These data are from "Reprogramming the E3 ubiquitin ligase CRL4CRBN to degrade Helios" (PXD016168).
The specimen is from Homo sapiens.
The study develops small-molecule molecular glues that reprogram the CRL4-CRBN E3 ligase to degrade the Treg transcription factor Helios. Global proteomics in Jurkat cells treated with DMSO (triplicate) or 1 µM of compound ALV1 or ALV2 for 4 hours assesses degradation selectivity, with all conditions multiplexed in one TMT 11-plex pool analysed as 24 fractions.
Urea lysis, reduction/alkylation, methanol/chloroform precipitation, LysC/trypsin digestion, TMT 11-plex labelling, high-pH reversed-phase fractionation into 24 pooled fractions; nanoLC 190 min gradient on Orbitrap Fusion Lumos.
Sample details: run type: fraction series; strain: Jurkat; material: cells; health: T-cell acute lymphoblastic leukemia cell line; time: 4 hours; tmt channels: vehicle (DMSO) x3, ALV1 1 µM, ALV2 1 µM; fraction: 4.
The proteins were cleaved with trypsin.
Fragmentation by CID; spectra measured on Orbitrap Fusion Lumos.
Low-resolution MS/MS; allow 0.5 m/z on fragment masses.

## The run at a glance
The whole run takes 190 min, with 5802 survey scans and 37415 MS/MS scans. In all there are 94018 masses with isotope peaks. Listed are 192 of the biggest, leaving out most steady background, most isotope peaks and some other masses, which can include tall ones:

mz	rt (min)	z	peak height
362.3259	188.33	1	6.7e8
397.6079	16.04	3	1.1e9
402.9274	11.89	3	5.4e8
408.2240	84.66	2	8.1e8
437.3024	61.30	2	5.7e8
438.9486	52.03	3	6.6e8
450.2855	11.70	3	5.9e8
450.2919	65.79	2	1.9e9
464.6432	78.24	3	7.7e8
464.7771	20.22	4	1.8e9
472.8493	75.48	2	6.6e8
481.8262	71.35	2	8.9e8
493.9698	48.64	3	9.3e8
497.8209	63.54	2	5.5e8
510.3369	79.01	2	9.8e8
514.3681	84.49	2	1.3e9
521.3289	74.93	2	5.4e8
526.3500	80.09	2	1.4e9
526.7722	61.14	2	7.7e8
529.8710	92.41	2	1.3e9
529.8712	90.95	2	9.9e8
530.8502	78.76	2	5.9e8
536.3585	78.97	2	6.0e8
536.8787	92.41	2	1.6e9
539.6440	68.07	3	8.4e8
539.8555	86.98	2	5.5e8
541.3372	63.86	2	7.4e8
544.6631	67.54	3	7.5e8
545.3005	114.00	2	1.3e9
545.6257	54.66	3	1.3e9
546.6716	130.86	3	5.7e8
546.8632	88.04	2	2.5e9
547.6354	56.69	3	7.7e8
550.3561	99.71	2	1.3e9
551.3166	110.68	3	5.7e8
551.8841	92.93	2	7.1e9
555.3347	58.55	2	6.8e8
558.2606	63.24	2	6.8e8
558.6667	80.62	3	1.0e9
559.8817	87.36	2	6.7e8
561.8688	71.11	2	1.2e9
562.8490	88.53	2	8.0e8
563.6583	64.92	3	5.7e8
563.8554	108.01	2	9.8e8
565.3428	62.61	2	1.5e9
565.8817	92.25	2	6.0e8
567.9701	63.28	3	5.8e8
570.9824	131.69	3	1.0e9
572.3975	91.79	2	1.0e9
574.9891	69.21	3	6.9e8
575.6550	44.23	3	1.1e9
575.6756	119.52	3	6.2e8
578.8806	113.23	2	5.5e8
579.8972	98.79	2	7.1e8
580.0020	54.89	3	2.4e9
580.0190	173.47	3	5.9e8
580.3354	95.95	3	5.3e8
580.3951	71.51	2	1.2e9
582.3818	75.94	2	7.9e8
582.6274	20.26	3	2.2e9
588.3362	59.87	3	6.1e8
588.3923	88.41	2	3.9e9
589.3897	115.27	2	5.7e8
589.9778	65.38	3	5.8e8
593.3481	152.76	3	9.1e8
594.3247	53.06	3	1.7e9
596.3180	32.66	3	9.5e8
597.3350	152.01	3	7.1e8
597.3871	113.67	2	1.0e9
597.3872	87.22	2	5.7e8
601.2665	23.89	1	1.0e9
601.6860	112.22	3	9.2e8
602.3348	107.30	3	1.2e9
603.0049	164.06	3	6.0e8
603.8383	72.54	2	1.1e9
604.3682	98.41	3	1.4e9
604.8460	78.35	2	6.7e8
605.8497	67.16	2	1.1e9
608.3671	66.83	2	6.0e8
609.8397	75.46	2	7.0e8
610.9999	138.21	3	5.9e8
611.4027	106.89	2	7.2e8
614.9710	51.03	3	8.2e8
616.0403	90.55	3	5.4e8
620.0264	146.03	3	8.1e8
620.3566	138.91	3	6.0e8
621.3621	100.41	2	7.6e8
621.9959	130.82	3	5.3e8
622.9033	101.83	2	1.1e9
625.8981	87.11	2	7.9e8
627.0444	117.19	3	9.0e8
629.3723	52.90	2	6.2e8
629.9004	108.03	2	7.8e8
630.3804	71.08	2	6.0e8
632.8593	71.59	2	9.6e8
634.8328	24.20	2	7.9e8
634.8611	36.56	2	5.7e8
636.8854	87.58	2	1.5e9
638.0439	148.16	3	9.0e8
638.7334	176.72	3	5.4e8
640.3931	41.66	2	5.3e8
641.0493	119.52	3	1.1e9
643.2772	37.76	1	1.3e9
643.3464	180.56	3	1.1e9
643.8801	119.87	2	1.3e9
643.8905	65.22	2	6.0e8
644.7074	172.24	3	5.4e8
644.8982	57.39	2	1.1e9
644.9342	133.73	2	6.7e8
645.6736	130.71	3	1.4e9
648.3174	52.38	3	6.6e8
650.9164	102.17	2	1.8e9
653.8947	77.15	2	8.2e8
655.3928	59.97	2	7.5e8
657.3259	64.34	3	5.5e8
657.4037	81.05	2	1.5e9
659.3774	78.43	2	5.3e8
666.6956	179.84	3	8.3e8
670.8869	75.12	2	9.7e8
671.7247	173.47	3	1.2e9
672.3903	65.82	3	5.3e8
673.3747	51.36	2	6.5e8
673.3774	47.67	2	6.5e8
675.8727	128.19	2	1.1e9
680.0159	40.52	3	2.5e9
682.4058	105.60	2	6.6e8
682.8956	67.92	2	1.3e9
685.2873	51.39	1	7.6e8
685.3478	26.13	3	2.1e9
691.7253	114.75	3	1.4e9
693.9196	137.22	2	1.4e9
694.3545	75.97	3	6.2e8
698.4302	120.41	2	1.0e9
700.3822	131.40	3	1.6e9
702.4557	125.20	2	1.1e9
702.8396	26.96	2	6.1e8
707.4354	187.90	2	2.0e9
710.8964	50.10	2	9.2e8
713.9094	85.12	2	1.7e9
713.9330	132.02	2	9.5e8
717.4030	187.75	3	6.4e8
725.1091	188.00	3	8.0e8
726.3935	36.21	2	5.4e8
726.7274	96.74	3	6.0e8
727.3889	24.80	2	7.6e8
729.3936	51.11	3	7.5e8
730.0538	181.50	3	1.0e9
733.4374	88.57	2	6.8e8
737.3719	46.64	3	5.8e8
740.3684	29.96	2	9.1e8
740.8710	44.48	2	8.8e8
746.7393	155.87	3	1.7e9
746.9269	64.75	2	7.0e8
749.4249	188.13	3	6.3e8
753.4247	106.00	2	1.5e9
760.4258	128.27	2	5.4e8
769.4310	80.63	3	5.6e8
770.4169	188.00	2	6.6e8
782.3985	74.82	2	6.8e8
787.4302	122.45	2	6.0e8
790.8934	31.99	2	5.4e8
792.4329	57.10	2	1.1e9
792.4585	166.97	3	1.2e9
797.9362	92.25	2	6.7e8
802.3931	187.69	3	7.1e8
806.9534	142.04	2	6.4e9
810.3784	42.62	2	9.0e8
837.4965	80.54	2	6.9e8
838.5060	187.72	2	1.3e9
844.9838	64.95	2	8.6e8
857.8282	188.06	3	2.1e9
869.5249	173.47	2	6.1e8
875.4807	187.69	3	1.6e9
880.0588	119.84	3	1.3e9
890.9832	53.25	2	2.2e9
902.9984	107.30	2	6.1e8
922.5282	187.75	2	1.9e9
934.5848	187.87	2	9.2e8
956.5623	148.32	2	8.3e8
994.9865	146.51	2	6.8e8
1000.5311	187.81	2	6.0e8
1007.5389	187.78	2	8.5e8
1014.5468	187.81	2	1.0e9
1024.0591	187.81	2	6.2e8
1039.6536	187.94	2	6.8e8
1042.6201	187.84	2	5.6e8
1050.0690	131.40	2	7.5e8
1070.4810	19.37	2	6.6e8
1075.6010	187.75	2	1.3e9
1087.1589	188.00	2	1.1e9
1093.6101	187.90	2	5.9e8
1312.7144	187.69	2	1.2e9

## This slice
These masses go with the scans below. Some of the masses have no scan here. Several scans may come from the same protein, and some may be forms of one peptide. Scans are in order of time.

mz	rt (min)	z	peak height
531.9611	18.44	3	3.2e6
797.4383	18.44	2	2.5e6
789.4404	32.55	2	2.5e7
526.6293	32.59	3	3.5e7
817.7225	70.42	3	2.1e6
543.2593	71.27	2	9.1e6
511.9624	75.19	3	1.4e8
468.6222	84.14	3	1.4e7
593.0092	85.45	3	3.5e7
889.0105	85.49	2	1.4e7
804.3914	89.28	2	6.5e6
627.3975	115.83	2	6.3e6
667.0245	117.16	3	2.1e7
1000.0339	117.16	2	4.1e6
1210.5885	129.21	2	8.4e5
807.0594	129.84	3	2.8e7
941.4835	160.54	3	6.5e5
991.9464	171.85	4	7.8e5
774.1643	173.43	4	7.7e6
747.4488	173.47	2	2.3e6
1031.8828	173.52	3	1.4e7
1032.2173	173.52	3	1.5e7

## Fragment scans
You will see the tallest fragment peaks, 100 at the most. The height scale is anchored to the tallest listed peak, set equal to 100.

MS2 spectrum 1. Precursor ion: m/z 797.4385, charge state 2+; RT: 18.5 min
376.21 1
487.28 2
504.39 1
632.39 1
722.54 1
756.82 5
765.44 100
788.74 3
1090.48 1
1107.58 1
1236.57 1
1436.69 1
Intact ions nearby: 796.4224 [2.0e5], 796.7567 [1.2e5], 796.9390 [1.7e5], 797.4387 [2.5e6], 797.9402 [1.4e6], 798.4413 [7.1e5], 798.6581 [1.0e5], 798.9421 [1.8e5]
Assignments: 376.21 is y1 +K[+229.1629] | 504.39 is y2 +Q | 632.39 is y3 +Q | 1107.58 is y7 | 1090.48 is b7
Ranked matches:
#1 [+229.1629]-QEM[+15.9949]NTLQQK[+229.1629] (very likely)
Protein: Structural maintenance of chromosomes protein 1A (SMC1A, Q14683)

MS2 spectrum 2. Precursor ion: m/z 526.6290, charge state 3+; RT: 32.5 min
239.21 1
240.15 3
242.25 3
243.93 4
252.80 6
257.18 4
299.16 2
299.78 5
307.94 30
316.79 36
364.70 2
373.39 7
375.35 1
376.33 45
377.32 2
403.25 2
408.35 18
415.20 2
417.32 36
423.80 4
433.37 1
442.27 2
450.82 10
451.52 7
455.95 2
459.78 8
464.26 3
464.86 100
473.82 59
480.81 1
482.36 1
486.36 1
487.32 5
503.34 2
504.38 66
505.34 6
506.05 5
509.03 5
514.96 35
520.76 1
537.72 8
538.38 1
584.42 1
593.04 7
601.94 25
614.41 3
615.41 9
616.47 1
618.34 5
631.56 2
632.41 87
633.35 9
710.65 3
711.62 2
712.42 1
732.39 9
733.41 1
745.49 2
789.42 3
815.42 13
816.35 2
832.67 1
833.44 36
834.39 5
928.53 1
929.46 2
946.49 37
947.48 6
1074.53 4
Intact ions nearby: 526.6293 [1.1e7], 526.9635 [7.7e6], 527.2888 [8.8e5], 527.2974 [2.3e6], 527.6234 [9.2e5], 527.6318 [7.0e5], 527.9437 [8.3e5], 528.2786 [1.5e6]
Against scan 1, this peptide measures about 16.00 Da lighter. Shared peaks include that scan's y1, y2 and y3. Moved by the same mass: scan 1's b7 to 1074.53.
Assignments: 376.33 is y1 +K[+229.1629] | 504.38 is y2 +Q | 252.80 is y2(2+) | 632.41 is y3 +Q | 316.79 is y3(2+) | 745.49 is y4 +L | 373.39 is y4(2+) | 423.80 is y5(2+) +T | 618.34 is b3 +[+229.1629]-QEM | 732.39 is b4 +N | 833.44 is b5 +T | 417.32 is b5(2+) | 946.49 is b6 +L | 473.82 is b6(2+) | 1074.53 is b7 +Q | 614.41 is y3-18 | 615.41 is y3-17 | 815.42 is b5-18 | 408.35 is b5-18(2+) | 464.86 is b6-18(2+) | 601.94 is b8(2+) or y8-18(2+) | 377.32 is y1 isotope | 505.34 is y2 isotope | 616.47 is y3-17 isotope | 633.35 is y3 isotope | 733.41 is b4 isotope | 816.35 is b5-18 isotope | 834.39 is b5 isotope | 947.48 is b6 isotope
Ranked matches:
#1 [+229.1629]-QEMNTLQQK[+229.1629] (near certain)
Protein: Structural maintenance of chromosomes protein 1A (SMC1A, Q14683)

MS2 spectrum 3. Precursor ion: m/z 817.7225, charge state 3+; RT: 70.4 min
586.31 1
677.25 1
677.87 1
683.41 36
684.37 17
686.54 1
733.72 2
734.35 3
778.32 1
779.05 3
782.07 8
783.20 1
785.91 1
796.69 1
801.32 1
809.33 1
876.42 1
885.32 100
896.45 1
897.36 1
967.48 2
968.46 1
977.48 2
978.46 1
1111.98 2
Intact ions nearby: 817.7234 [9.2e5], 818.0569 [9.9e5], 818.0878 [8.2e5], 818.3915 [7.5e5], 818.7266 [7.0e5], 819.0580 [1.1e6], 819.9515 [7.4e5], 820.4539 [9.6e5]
Assignments: 683.41 is y6 | 977.48 is b7 | 885.32 is b14(2+) | 684.37 is y6 isotope | 978.46 is b7 isotope
Ranked matches:
#1 [+229.1629]-EM[+15.9949]SADVVC[+57.0215]M[+15.9949]SLANVPPGEQR (very likely)
Protein: Splicing factor 3B subunit 3 (SF3B3, Q15393)

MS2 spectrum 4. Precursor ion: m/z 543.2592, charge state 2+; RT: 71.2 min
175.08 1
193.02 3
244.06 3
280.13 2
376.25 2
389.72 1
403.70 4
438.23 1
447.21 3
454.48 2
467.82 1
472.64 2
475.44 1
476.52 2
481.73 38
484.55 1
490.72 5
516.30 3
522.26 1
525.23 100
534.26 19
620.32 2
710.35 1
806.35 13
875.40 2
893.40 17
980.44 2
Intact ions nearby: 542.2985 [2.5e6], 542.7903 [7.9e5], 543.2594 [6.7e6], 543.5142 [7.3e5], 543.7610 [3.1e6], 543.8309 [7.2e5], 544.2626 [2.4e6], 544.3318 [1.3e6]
Assignments: 193.02 is y2 +SS | 280.13 is y3 +S | 620.32 is b3 +[+229.1629]-FQD | 806.35 is b4 +W | 893.40 is b5 +S | 980.44 is b6 +S | 175.08 is y2-18 | 875.40 is b5-18 | 534.26 is precursor-18(2+)
Ranked matches:
#1 [+229.1629]-FQDWSSS (near certain)
Protein: NTF2-related export protein 2 (NXT2, Q9NPJ8)

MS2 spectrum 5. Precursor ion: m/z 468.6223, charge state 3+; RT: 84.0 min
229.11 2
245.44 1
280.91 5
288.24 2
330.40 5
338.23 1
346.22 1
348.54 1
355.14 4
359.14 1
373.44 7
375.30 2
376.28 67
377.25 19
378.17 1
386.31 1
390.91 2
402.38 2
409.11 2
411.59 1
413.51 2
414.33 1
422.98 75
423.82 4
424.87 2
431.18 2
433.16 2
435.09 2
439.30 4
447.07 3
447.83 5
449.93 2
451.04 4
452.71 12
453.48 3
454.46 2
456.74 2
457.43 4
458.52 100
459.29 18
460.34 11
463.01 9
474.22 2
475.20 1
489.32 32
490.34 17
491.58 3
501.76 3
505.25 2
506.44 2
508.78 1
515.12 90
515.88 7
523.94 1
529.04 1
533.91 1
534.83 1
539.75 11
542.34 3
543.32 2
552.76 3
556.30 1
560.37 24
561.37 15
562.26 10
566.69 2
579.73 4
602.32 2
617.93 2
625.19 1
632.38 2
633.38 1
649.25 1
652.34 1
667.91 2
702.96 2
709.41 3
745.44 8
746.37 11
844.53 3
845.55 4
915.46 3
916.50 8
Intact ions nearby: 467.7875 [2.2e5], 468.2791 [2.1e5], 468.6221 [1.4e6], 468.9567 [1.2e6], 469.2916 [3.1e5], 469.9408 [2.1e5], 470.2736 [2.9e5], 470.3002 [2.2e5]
Assignments: 376.28 is y1 +K[+229.1629] | 489.32 is y2 +L | 560.37 is y3 +A | 330.40 is y4(2+) +V | 745.44 is b5 | 373.44 is b5(2+) | 844.53 is b6 +V | 422.98 is b6(2+) | 915.46 is b7 +A | 458.52 is b7(2+) | 515.12 is b8(2+) +L | 542.34 is y3-18 | 463.01 is precursor-18(3+) | 377.25 is y1 isotope
Ranked matches:
#1 [+229.1629]-DTGELVALK[+229.1629] (likely)
#2 [+229.1629]-LDETGVALK[+229.1629] (long shot)
The fragments do not clearly separate these candidates.
Protein: Cyclin-dependent kinase 12 (CDK12, Q9NYV4), if the peptide is right

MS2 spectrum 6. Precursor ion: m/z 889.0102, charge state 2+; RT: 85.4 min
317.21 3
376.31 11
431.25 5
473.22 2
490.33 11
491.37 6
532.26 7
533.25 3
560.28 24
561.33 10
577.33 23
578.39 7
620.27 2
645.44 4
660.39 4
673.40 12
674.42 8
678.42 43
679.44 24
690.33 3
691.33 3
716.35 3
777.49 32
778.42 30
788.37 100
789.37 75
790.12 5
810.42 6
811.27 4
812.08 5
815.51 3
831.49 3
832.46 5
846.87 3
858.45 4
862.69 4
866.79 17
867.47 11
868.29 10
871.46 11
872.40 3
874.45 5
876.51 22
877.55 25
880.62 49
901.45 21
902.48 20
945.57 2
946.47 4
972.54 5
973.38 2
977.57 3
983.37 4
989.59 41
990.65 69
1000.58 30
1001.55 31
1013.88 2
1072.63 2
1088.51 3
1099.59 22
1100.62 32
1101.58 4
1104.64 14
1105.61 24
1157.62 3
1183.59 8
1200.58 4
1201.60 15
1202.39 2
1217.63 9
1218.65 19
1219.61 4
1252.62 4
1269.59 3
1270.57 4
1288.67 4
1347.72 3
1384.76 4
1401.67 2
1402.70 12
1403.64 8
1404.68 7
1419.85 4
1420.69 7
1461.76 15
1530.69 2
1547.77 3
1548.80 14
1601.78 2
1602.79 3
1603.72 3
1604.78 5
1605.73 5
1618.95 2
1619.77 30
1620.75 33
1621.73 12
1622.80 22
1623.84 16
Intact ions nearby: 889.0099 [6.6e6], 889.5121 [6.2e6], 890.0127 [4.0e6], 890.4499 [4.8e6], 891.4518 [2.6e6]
Assignments: 376.31 is y1 +K[+229.1629] | 490.33 is y2 +N | 577.33 is y3 +S | 678.42 is y4 +T | 777.49 is y5 +V | 876.51 is y6 +V | 989.59 is y7 +I | 1104.64 is y8 +D | 1217.63 is y9 +L | 317.21 is b1 +[+229.1629]-S | 431.25 is b3 +GG | 560.28 is b4 +E | 673.40 is b5 +L | 788.37 is b6 +D | 901.45 is b7 +I | 1000.58 is b8 +V | 1099.59 is b9 +V | 1401.67 is b12 +TSN | 473.22 is y2-17 | 660.39 is y4-18 | 858.45 is y6-18 | 1269.59 is b11-18 | 1384.76 is b12-17 | 532.26 is a4 | 645.44 is a5 | 561.33 is b4 isotope | 578.39 is y3 isotope | 679.44 is y4 isotope
Ranked matches:
#1 [+229.1629]-SGGELDIVVTSNK[+229.1629] (near certain)
Protein: Protein PRRC1 (PRRC1, Q96M27)

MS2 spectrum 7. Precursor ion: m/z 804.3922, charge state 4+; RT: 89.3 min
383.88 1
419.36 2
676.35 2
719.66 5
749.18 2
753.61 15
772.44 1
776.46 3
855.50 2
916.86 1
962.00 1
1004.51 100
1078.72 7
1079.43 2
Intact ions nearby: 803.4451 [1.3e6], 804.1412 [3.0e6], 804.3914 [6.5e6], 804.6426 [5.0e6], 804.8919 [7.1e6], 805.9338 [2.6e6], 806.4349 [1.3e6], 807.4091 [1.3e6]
Assignments: 1004.51 is y15(2+) | 753.61 is b15(2+)
Ranked matches:
#1 [+229.1629]-M[+15.9949]AEASAAGADSGAAVAAHRFFC[+57.0215]HFC[+57.0215]K[+229.1629] (toss-up)
Protein: E3 ubiquitin-protein ligase RNF115 (RNF115, Q9Y4L5), if the peptide is right

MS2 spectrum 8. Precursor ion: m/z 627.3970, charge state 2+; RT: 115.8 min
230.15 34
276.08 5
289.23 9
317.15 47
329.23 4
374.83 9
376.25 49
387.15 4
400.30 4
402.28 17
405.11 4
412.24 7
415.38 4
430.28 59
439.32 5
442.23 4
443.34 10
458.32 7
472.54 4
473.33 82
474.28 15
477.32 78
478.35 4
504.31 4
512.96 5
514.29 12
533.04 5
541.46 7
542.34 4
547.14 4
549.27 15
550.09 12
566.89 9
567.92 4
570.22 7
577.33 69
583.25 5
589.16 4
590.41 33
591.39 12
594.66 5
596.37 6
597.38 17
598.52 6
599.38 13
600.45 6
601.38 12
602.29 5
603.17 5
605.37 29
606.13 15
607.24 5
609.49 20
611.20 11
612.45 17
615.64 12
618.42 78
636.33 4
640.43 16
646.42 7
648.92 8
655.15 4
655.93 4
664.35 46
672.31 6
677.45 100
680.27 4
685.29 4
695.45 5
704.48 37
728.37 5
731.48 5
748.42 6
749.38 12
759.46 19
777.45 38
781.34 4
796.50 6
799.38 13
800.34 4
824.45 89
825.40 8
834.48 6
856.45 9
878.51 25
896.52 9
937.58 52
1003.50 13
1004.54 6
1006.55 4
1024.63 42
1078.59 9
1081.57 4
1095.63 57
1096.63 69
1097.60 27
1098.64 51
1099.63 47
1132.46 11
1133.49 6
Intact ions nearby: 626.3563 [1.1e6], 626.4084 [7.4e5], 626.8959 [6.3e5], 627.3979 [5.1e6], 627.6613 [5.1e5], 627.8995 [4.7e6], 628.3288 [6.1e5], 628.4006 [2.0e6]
Assignments: 376.25 is y1 +K[+229.1629] | 477.32 is y2 +T | 590.41 is y3 +I | 677.45 is y4 +S | 824.45 is y5 +F | 937.58 is y6 +L | 317.15 is b1 +[+229.1629]-S | 430.28 is b2 +L | 577.33 is b3 +F | 664.35 is b4 +S | 777.45 is b5 +I | 878.51 is b6 +T | 412.24 is b2-18 | 646.42 is b4-18 | 759.46 is b5-18 | 289.23 is a1 | 402.28 is a2 | 549.27 is a3 | 636.33 is a4 | 618.42 is precursor-18(2+) | 478.35 is y2 isotope | 591.39 is y3 isotope | 825.40 is y5 isotope
Ranked matches:
#1 [+229.1629]-SLFSITK[+229.1629] (near certain)
Protein: Transcription regulator protein BACH2 (BACH2, Q9BYV9)

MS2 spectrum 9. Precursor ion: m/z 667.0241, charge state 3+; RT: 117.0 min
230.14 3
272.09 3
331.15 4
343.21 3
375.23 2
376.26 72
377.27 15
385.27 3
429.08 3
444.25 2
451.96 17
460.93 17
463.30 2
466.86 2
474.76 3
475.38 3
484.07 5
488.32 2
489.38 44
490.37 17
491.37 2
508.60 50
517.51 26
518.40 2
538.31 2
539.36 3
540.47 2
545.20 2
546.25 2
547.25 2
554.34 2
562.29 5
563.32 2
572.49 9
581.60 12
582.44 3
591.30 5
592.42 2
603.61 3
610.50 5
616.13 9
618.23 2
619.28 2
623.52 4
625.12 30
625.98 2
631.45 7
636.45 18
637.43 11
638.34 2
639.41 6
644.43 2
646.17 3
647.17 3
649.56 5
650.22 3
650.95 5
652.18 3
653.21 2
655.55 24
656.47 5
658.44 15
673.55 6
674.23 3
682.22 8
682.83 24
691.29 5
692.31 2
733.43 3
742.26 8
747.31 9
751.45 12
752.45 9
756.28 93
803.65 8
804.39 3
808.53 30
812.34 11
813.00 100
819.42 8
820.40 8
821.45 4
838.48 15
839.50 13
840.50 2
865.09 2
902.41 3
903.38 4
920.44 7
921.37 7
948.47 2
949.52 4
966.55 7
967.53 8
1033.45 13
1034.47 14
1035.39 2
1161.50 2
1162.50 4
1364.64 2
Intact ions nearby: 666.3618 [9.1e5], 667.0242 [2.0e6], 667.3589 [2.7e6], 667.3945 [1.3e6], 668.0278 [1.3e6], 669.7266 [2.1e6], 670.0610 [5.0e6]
Assignments: 376.26 is y1 +K[+229.1629] | 489.38 is y2 +L | 636.45 is y3 +F | 751.45 is y4 +D | 838.48 is y5 +S | 966.55 is y6 +Q | 562.29 is b3 +[+229.1629]-C[+57.0215]TA | 691.29 is b4 +E | 819.42 is b5 +Q | 920.44 is b6 +T | 460.93 is b6(2+) | 1033.45 is b7 +L | 517.51 is b7(2+) | 1161.50 is b8 +Q | 581.60 is b8(2+) | 625.12 is b9(2+) +S | 756.28 is b11(2+) +DF | 812.34 is b12(2+) +L | 733.43 is y4-18 | 949.52 is y6-17 | 902.41 is b6-18 | 903.38 is b6-17 | 451.96 is b6-18(2+) | 508.60 is b7-18(2+) | 572.49 is b8-18(2+) | 463.30 is a2 | 747.31 is b11-18(2+) or b11-17(2+) | 377.27 is y1 isotope | 490.37 is y2 isotope | 563.32 is b3 isotope | 692.31 is b4 isotope
Ranked matches:
#1 [+229.1629]-C[+57.0215]TAEQTLQSDFLK[+229.1629] (near certain)
Protein: Cyclin-dependent kinase 12 (CDK12, Q9NYV4)

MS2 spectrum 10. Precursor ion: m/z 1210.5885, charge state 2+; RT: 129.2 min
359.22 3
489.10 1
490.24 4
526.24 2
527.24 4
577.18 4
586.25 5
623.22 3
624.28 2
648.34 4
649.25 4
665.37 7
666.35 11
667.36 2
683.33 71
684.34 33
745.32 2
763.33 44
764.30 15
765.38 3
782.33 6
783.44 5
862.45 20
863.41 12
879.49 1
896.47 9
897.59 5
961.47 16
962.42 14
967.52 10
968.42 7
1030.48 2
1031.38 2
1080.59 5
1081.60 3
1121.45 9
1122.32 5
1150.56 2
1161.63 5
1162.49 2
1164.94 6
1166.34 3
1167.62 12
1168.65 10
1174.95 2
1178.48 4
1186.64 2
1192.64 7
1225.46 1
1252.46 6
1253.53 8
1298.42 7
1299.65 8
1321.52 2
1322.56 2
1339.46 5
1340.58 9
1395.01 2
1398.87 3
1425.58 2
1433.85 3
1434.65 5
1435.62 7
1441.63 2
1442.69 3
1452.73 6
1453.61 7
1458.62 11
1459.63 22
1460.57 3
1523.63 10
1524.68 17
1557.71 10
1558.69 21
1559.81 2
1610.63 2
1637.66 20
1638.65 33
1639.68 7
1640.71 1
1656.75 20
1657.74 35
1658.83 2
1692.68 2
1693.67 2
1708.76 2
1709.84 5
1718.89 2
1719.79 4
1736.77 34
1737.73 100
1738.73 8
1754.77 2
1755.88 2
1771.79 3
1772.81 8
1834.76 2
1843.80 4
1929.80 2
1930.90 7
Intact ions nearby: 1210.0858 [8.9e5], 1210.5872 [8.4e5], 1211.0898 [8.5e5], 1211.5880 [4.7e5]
Assignments: 586.25 is y5 | 683.33 is y6 +P | 782.33 is y7 +V | 896.47 is y8 +N | 967.52 is y9 +A | 1080.59 is y10 +L | 1167.62 is y11 +S | 1458.62 is y13 +C[+57.0215]M | 1557.71 is y14 +V | 1656.75 is y15 +V | 1771.79 is y16 +D | 359.22 is b1 +[+229.1629]-E | 490.24 is b2 +M | 577.18 is b3 +S | 648.34 is b4 +A | 763.33 is b5 +D | 862.45 is b6 +V | 961.47 is b7 +V | 1121.45 is b8 +C[+57.0215] | 1252.46 is b9 +M | 1339.46 is b10 +S | 1452.73 is b11 +L | 1523.63 is b12 +A | 1637.66 is b13 +N | 1736.77 is b14 +V | 1930.90 is b16 +PP | 665.37 is y6-18 | 666.35 is y6-17 | 1150.56 is y11-17 | 1441.63 is y13-17 | 1754.77 is y16-17 | 745.32 is b5-18 | 1321.52 is b10-18 | 1434.65 is b11-18 | 1718.89 is b14-18 | 1719.79 is b14-17 | 1708.76 is a14 | 667.36 is y6-17 isotope | 684.34 is y6 isotope | 764.30 is b5 isotope | 863.41 is b6 isotope | 897.59 is y8 isotope | 968.42 is y9 isotope | 1081.60 is y10 isotope | 1122.32 is b8 isotope | 1168.65 is y11 isotope | 1453.61 is b11 isotope | 1755.88 is y16-17 isotope
Ranked matches:
#1 [+229.1629]-EMSADVVC[+57.0215]MSLANVPPGEQR via the M+1 peak (very likely)
#2 [+229.1629]-EMSADVVC[+57.0215]MSLAN[+0.9840]VPPGEQR (long shot)
Deamidation and a 13C precursor both add about 1 Da.
Protein: Splicing factor 3B subunit 3 (SF3B3, Q15393)

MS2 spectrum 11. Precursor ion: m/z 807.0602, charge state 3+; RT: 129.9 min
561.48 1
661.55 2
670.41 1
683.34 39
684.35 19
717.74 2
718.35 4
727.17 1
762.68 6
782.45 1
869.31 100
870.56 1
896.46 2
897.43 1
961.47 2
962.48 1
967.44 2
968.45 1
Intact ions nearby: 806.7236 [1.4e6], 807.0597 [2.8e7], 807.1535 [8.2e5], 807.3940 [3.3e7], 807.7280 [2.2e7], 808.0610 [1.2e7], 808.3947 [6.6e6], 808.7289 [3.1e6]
Assignments: 683.34 is y6 | 762.68 is b12(2+) | 869.31 is b14(2+) +NV | 661.55 is b10-18(2+) | 684.35 is y6 isotope
Ranked matches:
#1 [+229.1629]-EMSADVVC[+57.0215]MSLANVPPGEQR (very likely)
Protein: Splicing factor 3B subunit 3 (SF3B3, Q15393)

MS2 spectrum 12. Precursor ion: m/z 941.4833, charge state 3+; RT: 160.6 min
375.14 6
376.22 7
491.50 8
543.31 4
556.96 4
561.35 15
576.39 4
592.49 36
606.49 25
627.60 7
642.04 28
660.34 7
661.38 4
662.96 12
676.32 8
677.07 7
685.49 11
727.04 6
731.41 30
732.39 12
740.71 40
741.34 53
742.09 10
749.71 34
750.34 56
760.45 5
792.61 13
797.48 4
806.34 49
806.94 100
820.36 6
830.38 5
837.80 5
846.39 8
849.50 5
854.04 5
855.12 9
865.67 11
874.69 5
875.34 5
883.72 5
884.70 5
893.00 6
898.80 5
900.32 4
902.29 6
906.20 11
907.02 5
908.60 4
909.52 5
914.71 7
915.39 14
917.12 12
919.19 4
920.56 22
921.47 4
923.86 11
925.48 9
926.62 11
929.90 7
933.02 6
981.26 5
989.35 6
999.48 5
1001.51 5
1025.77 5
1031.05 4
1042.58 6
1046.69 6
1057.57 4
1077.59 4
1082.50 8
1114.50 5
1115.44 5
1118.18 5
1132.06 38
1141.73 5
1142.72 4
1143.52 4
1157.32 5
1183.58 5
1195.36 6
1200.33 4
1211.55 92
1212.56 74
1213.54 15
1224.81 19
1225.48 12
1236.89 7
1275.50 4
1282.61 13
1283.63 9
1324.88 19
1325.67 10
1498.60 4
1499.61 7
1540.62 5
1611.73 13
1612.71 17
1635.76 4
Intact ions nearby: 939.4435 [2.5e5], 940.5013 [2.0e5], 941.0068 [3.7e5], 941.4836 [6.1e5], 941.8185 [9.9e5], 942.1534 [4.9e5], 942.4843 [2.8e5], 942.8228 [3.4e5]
Assignments: 375.14 is y3 +TVR | 561.35 is y4 +W | 660.34 is y5 +V | 731.41 is y6 +A | 846.39 is y7 +N[+0.9840] | 1057.57 is y9 +NP | 1114.50 is y10 +G | 1211.55 is y11 +P | 606.49 is y11(2+) | 662.96 is y12(2+) +L | 1540.62 is y14 +SE | 820.36 is y15(2+) +V | 1200.33 is y22(2+) | 491.50 is b7(2+) | 1183.58 is b9 +MA | 592.49 is b9(2+) | 1282.61 is b10 +V | 642.04 is b10(2+) | 685.49 is b11(2+) +S | 1498.60 is b12 +E | 750.34 is b12(2+) | 1611.73 is b13 +L | 806.34 is b13(2+) | 855.12 is b14(2+) +P | 1046.69 is b18(2+) | 1082.50 is b19(2+) +A | 1132.06 is b20(2+) +V | 1224.81 is b21(2+) +W | 1324.88 is b23(2+) +TV | 543.31 is y4-18 | 925.48 is y8-18 | 740.71 is b12-18(2+) | 732.39 is y6 isotope | 1212.56 is y11 isotope | 1283.63 is b10 isotope
Ranked matches:
#1 [+229.1629]-HGLEVSEMAVSELPGNPN[+0.9840]AVWTVR (very likely)
#2 [+229.1629]-HGLEVSEMAVSELPGN[+0.9840]PNAVWTVR (long shot)
Too few site-determining ions to place the modification firmly.
Protein: Splicing factor 3B subunit 3 (SF3B3, Q15393)

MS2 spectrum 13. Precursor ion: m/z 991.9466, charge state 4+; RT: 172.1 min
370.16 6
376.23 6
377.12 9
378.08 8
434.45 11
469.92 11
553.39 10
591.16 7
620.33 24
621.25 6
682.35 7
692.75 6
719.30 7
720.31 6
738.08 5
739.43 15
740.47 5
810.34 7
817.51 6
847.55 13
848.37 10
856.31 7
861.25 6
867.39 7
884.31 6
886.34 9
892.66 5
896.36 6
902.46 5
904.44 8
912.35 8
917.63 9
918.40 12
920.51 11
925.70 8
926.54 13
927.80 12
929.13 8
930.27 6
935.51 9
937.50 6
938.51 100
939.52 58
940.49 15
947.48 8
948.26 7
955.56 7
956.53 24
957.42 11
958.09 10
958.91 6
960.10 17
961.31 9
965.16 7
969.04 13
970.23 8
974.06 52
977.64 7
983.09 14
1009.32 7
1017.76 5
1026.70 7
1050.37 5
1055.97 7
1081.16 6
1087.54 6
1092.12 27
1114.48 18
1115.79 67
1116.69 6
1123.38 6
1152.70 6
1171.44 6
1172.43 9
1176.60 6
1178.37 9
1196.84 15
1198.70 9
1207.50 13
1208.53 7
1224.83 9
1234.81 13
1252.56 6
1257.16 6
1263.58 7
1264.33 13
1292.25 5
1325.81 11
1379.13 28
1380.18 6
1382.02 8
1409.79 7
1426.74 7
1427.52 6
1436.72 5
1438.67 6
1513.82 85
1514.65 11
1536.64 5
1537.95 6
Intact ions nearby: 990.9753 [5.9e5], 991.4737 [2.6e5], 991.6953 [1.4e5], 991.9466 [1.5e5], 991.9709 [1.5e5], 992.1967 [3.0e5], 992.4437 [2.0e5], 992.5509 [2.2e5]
Assignments: 377.12 is y3 +MAR | 591.16 is y5 +DV | 719.30 is y6 +Q | 847.55 is y7 +Q | 1123.38 is y9 +EF | 1252.56 is y10 +E | 927.80 is y15(2+) | 956.53 is y16(2+) +G | 553.39 is b3 +[+229.1629]-LPI | 682.35 is b4 +E | 739.43 is b5 +G | 810.34 is b6 +A | 867.39 is b7 +G | 434.45 is b7(2+) | 938.51 is b8 +A | 469.92 is b8(2+) | 1207.50 is b11 +PGD | 920.51 is b8-18 | 740.47 is b5 isotope | 939.52 is b8 isotope | 1208.53 is b11 isotope
Ranked matches:
#1 [+229.1629]-LPIEGAGAPGDPM[+15.9949]DQEDLGPC[+57.0215]SEEEEFQQDVMAR via the M+2 peak (very likely)
Protein: DNA polymerase subunit gamma-1 (POLG, P54098)

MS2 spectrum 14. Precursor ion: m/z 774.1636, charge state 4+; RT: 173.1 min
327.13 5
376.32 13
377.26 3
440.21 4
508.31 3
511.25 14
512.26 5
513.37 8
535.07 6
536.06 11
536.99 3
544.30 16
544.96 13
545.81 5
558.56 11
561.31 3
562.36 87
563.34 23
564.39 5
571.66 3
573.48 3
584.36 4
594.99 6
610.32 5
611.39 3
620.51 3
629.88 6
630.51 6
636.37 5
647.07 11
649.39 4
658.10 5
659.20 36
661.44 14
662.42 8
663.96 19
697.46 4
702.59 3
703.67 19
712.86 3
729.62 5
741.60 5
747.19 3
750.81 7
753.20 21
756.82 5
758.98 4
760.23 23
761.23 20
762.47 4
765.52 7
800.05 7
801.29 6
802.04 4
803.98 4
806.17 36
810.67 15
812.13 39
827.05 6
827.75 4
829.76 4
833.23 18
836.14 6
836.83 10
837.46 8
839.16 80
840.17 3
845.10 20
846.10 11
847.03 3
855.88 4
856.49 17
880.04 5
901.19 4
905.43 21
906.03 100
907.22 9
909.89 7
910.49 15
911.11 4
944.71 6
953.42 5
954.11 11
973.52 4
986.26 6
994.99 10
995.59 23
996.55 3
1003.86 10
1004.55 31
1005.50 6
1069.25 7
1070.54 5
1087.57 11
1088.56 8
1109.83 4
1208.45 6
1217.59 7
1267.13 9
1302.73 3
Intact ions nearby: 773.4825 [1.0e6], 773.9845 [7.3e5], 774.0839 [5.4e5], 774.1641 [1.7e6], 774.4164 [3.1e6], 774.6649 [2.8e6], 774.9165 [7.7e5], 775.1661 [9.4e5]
Assignments: 376.32 is y1 +K[+229.1629] | 562.36 is y2 +W | 661.44 is y3 +V | 1087.57 is y7 | 845.10 is y13(2+) | 647.07 is b8(2+) | 703.67 is b9(2+) +L | 760.23 is b10(2+) +L | 810.67 is b11(2+) +T | 1003.86 is b15(2+) | 1267.13 is b20(2+) | 994.99 is b15-18(2+) | 544.30 is y2-18 or y7(2+) | 377.26 is y1 isotope | 563.34 is y2 isotope | 662.42 is y3 isotope | 1088.56 is y7 isotope
Ranked matches:
#1 [+229.1629]-QHFFNQNFLLTAQSTPNNTVWK[+229.1629] (near certain)
Protein: NTF2-related export protein 2 (NXT2, Q9NPJ8)

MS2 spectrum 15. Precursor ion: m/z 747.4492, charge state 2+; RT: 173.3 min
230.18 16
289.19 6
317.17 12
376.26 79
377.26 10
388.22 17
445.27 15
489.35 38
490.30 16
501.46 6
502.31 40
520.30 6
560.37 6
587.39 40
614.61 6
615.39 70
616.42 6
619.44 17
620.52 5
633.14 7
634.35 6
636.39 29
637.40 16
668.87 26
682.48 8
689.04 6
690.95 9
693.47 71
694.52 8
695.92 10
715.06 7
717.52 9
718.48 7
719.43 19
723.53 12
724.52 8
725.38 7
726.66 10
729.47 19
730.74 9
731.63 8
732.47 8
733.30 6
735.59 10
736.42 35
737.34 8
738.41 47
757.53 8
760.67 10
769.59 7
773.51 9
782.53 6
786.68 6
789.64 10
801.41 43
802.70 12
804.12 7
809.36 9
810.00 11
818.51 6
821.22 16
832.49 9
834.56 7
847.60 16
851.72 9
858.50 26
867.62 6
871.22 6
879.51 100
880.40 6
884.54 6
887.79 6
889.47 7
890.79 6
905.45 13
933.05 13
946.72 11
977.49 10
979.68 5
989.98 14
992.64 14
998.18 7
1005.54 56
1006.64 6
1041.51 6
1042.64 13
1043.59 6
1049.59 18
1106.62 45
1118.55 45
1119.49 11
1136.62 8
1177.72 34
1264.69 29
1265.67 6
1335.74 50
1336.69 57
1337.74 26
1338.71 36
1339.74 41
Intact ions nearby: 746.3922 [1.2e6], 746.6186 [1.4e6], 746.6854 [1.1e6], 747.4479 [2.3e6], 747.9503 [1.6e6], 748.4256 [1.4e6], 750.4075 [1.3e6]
Assignments: 376.26 is y1 +K[+229.1629] | 489.35 is y2 +I | 636.39 is y3 +F | 693.47 is y4 +G | 879.51 is y5 +W | 992.64 is y6 +I | 1049.59 is y7 +G | 1106.62 is y8 +G | 1177.72 is y9 +A | 317.17 is b1 +[+229.1629]-S | 388.22 is b2 +A | 445.27 is b3 +G | 502.31 is b4 +G | 615.39 is b5 +I | 801.41 is b6 +W | 858.50 is b7 +G | 1005.54 is b8 +F | 1118.55 is b9 +I | 619.44 is y3-17 | 289.19 is a1 | 977.49 is a8 | 738.41 is precursor-18(2+) | 377.26 is y1 isotope | 490.30 is y2 isotope | 616.42 is b5 isotope | 620.52 is y3-17 isotope | 637.40 is y3 isotope | 694.52 is y4 isotope | 880.40 is y5 isotope | 1006.64 is b8 isotope | 1119.49 is b9 isotope
Ranked matches:
#1 [+229.1629]-SAGGIWGFIK[+229.1629] (near certain)
Protein: Protein PRRC1 (PRRC1, Q96M27)

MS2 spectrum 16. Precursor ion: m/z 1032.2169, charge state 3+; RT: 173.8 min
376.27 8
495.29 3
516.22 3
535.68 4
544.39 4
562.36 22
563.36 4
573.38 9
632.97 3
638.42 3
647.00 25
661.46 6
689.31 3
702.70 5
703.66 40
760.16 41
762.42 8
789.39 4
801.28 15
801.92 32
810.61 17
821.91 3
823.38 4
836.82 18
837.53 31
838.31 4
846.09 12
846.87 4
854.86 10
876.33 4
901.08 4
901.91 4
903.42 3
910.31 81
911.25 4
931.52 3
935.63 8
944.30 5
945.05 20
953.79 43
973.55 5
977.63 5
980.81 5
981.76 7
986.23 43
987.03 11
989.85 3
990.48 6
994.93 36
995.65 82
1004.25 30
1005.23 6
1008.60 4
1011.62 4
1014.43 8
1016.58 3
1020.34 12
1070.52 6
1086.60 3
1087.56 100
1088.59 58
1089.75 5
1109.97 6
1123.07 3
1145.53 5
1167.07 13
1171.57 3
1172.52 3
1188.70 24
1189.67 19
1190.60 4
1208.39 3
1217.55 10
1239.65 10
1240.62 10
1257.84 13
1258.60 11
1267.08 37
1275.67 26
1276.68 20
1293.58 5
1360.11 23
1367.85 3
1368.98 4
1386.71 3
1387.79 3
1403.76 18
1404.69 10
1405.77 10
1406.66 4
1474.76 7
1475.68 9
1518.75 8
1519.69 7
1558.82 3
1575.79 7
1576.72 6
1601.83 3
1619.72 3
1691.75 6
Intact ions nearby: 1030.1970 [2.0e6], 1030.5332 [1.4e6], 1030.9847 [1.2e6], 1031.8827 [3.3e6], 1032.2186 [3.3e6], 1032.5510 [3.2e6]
Assignments: 376.27 is y1 +K[+229.1629] | 562.36 is y2 +W | 661.46 is y3 +V | 762.42 is y4 +T | 990.48 is y6 +NN | 1087.56 is y7 +P | 1188.70 is y8 +T | 1275.67 is y9 +S | 1403.76 is y10 +Q | 1474.76 is y11 +A | 1575.79 is y12 +T | 495.29 is b2 +[+229.1629]-QH | 789.39 is b4 +FF | 903.42 is b5 +N | 516.22 is b6(2+) +Q | 1145.53 is b7 +N | 573.38 is b7(2+) | 647.00 is b8(2+) +F | 1405.77 is b9 +L | 703.66 is b9(2+) | 1518.75 is b10 +L | 760.16 is b10(2+) | 810.61 is b11(2+) +T | 846.09 is b12(2+) +A | 910.31 is b13(2+) +Q | 953.79 is b14(2+) +S | 1004.25 is b15(2+) +T | 1167.07 is b18(2+) +PNN | 1267.08 is b20(2+) +TV | 973.55 is y6-17 | 1386.71 is y10-17 | 1558.82 is y12-17 | 1014.43 is b6-17 | 1387.79 is b9-18 | 1601.83 is b11-18 | 994.93 is b15-18(2+) | 1257.84 is b20-18(2+) | 801.92 is b11-18(2+) or b11-17(2+) | 1217.55 is b19(2+) or y19-18(2+) | 563.36 is y2 isotope | 1088.59 is y7 isotope | 1189.67 is y8 isotope | 1276.68 is y9 isotope | 1404.69 is y10 isotope | 1406.66 is b9 isotope | 1519.69 is b10 isotope | 1576.72 is y12 isotope
Ranked matches:
#1 [+229.1629]-QHFFNQNFLLTAQSTPNNTVWK[+229.1629] via the M+1 peak (toss-up)
#2 [+229.1629]-QHFFNQNFLLTAQ[+0.9840]STPNNTVWK[+229.1629] (long shot)
#3 [+229.1629]-QHFFNQNFLLTAQSTPN[+0.9840]NTVWK[+229.1629] (long shot)
Deamidation and a 13C precursor both add about 1 Da.
Protein: NTF2-related export protein 2 (NXT2, Q9NPJ8)

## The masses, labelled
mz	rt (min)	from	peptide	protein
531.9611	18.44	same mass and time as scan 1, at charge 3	[+229.1629]-QEM[+15.9949]NTLQQK[+229.1629]	SMC1A
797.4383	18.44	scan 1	[+229.1629]-QEM[+15.9949]NTLQQK[+229.1629]	SMC1A
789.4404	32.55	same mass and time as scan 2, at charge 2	[+229.1629]-QEMNTLQQK[+229.1629]	SMC1A
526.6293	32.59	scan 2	[+229.1629]-QEMNTLQQK[+229.1629]	SMC1A
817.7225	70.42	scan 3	[+229.1629]-EM[+15.9949]SADVVC[+57.0215]M[+15.9949]SLANVPPGEQR	SF3B3
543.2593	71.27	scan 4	[+229.1629]-FQDWSSS	NXT2
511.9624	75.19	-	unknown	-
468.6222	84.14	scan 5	[+229.1629]-DTGELVALK[+229.1629] (uncertain)	CDK12, if the peptide is right
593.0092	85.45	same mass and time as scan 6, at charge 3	[+229.1629]-SGGELDIVVTSNK[+229.1629]	PRRC1
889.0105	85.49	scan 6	[+229.1629]-SGGELDIVVTSNK[+229.1629]	PRRC1
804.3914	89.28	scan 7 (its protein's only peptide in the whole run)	[+229.1629]-M[+15.9949]AEASAAGADSGAAVAAHRFFC[+57.0215]HFC[+57.0215]K[+229.1629] (uncertain)	RNF115, if the peptide is right (rests on one peptide)
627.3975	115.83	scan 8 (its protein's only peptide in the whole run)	[+229.1629]-SLFSITK[+229.1629]	BACH2 (rests on one peptide)
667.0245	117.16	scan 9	[+229.1629]-C[+57.0215]TAEQTLQSDFLK[+229.1629]	CDK12
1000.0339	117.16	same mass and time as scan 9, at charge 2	[+229.1629]-C[+57.0215]TAEQTLQSDFLK[+229.1629]	CDK12
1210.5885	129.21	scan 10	[+229.1629]-EMSADVVC[+57.0215]MSLANVPPGEQR via the M+1 peak	SF3B3
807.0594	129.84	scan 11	[+229.1629]-EMSADVVC[+57.0215]MSLANVPPGEQR	SF3B3
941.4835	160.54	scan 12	[+229.1629]-HGLEVSEMAVSELPGNPN[+0.9840]AVWTVR (site uncertain)	SF3B3
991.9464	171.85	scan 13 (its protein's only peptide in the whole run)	[+229.1629]-LPIEGAGAPGDPM[+15.9949]DQEDLGPC[+57.0215]SEEEEFQQDVMAR via the M+2 peak	POLG (rests on one peptide)
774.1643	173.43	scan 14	[+229.1629]-QHFFNQNFLLTAQSTPNNTVWK[+229.1629]	NXT2
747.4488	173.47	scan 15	[+229.1629]-SAGGIWGFIK[+229.1629]	PRRC1
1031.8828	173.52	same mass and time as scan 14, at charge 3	[+229.1629]-QHFFNQNFLLTAQSTPNNTVWK[+229.1629]	NXT2
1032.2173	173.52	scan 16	[+229.1629]-QHFFNQNFLLTAQSTPNNTVWK[+229.1629] via the M+1 peak (uncertain)	NXT2

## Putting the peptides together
- Scans 3, 10, 11 and 12: 2 peptides of Splicing factor 3B subunit 3 (SF3B3, Q15393). These scans cover residues 440-463 and 582-601 of its 1217 residues.
- Scans 4, 14 and 16: 2 peptides of NTF2-related export protein 2 (NXT2, Q9NPJ8). These scans cover residues 107-128 and 136-142 of its 142 residues.
- Scans 6 and 15: 2 peptides of Protein PRRC1 (PRRC1, Q96M27). These scans cover residues 209-218 and 254-266 of its 445 residues.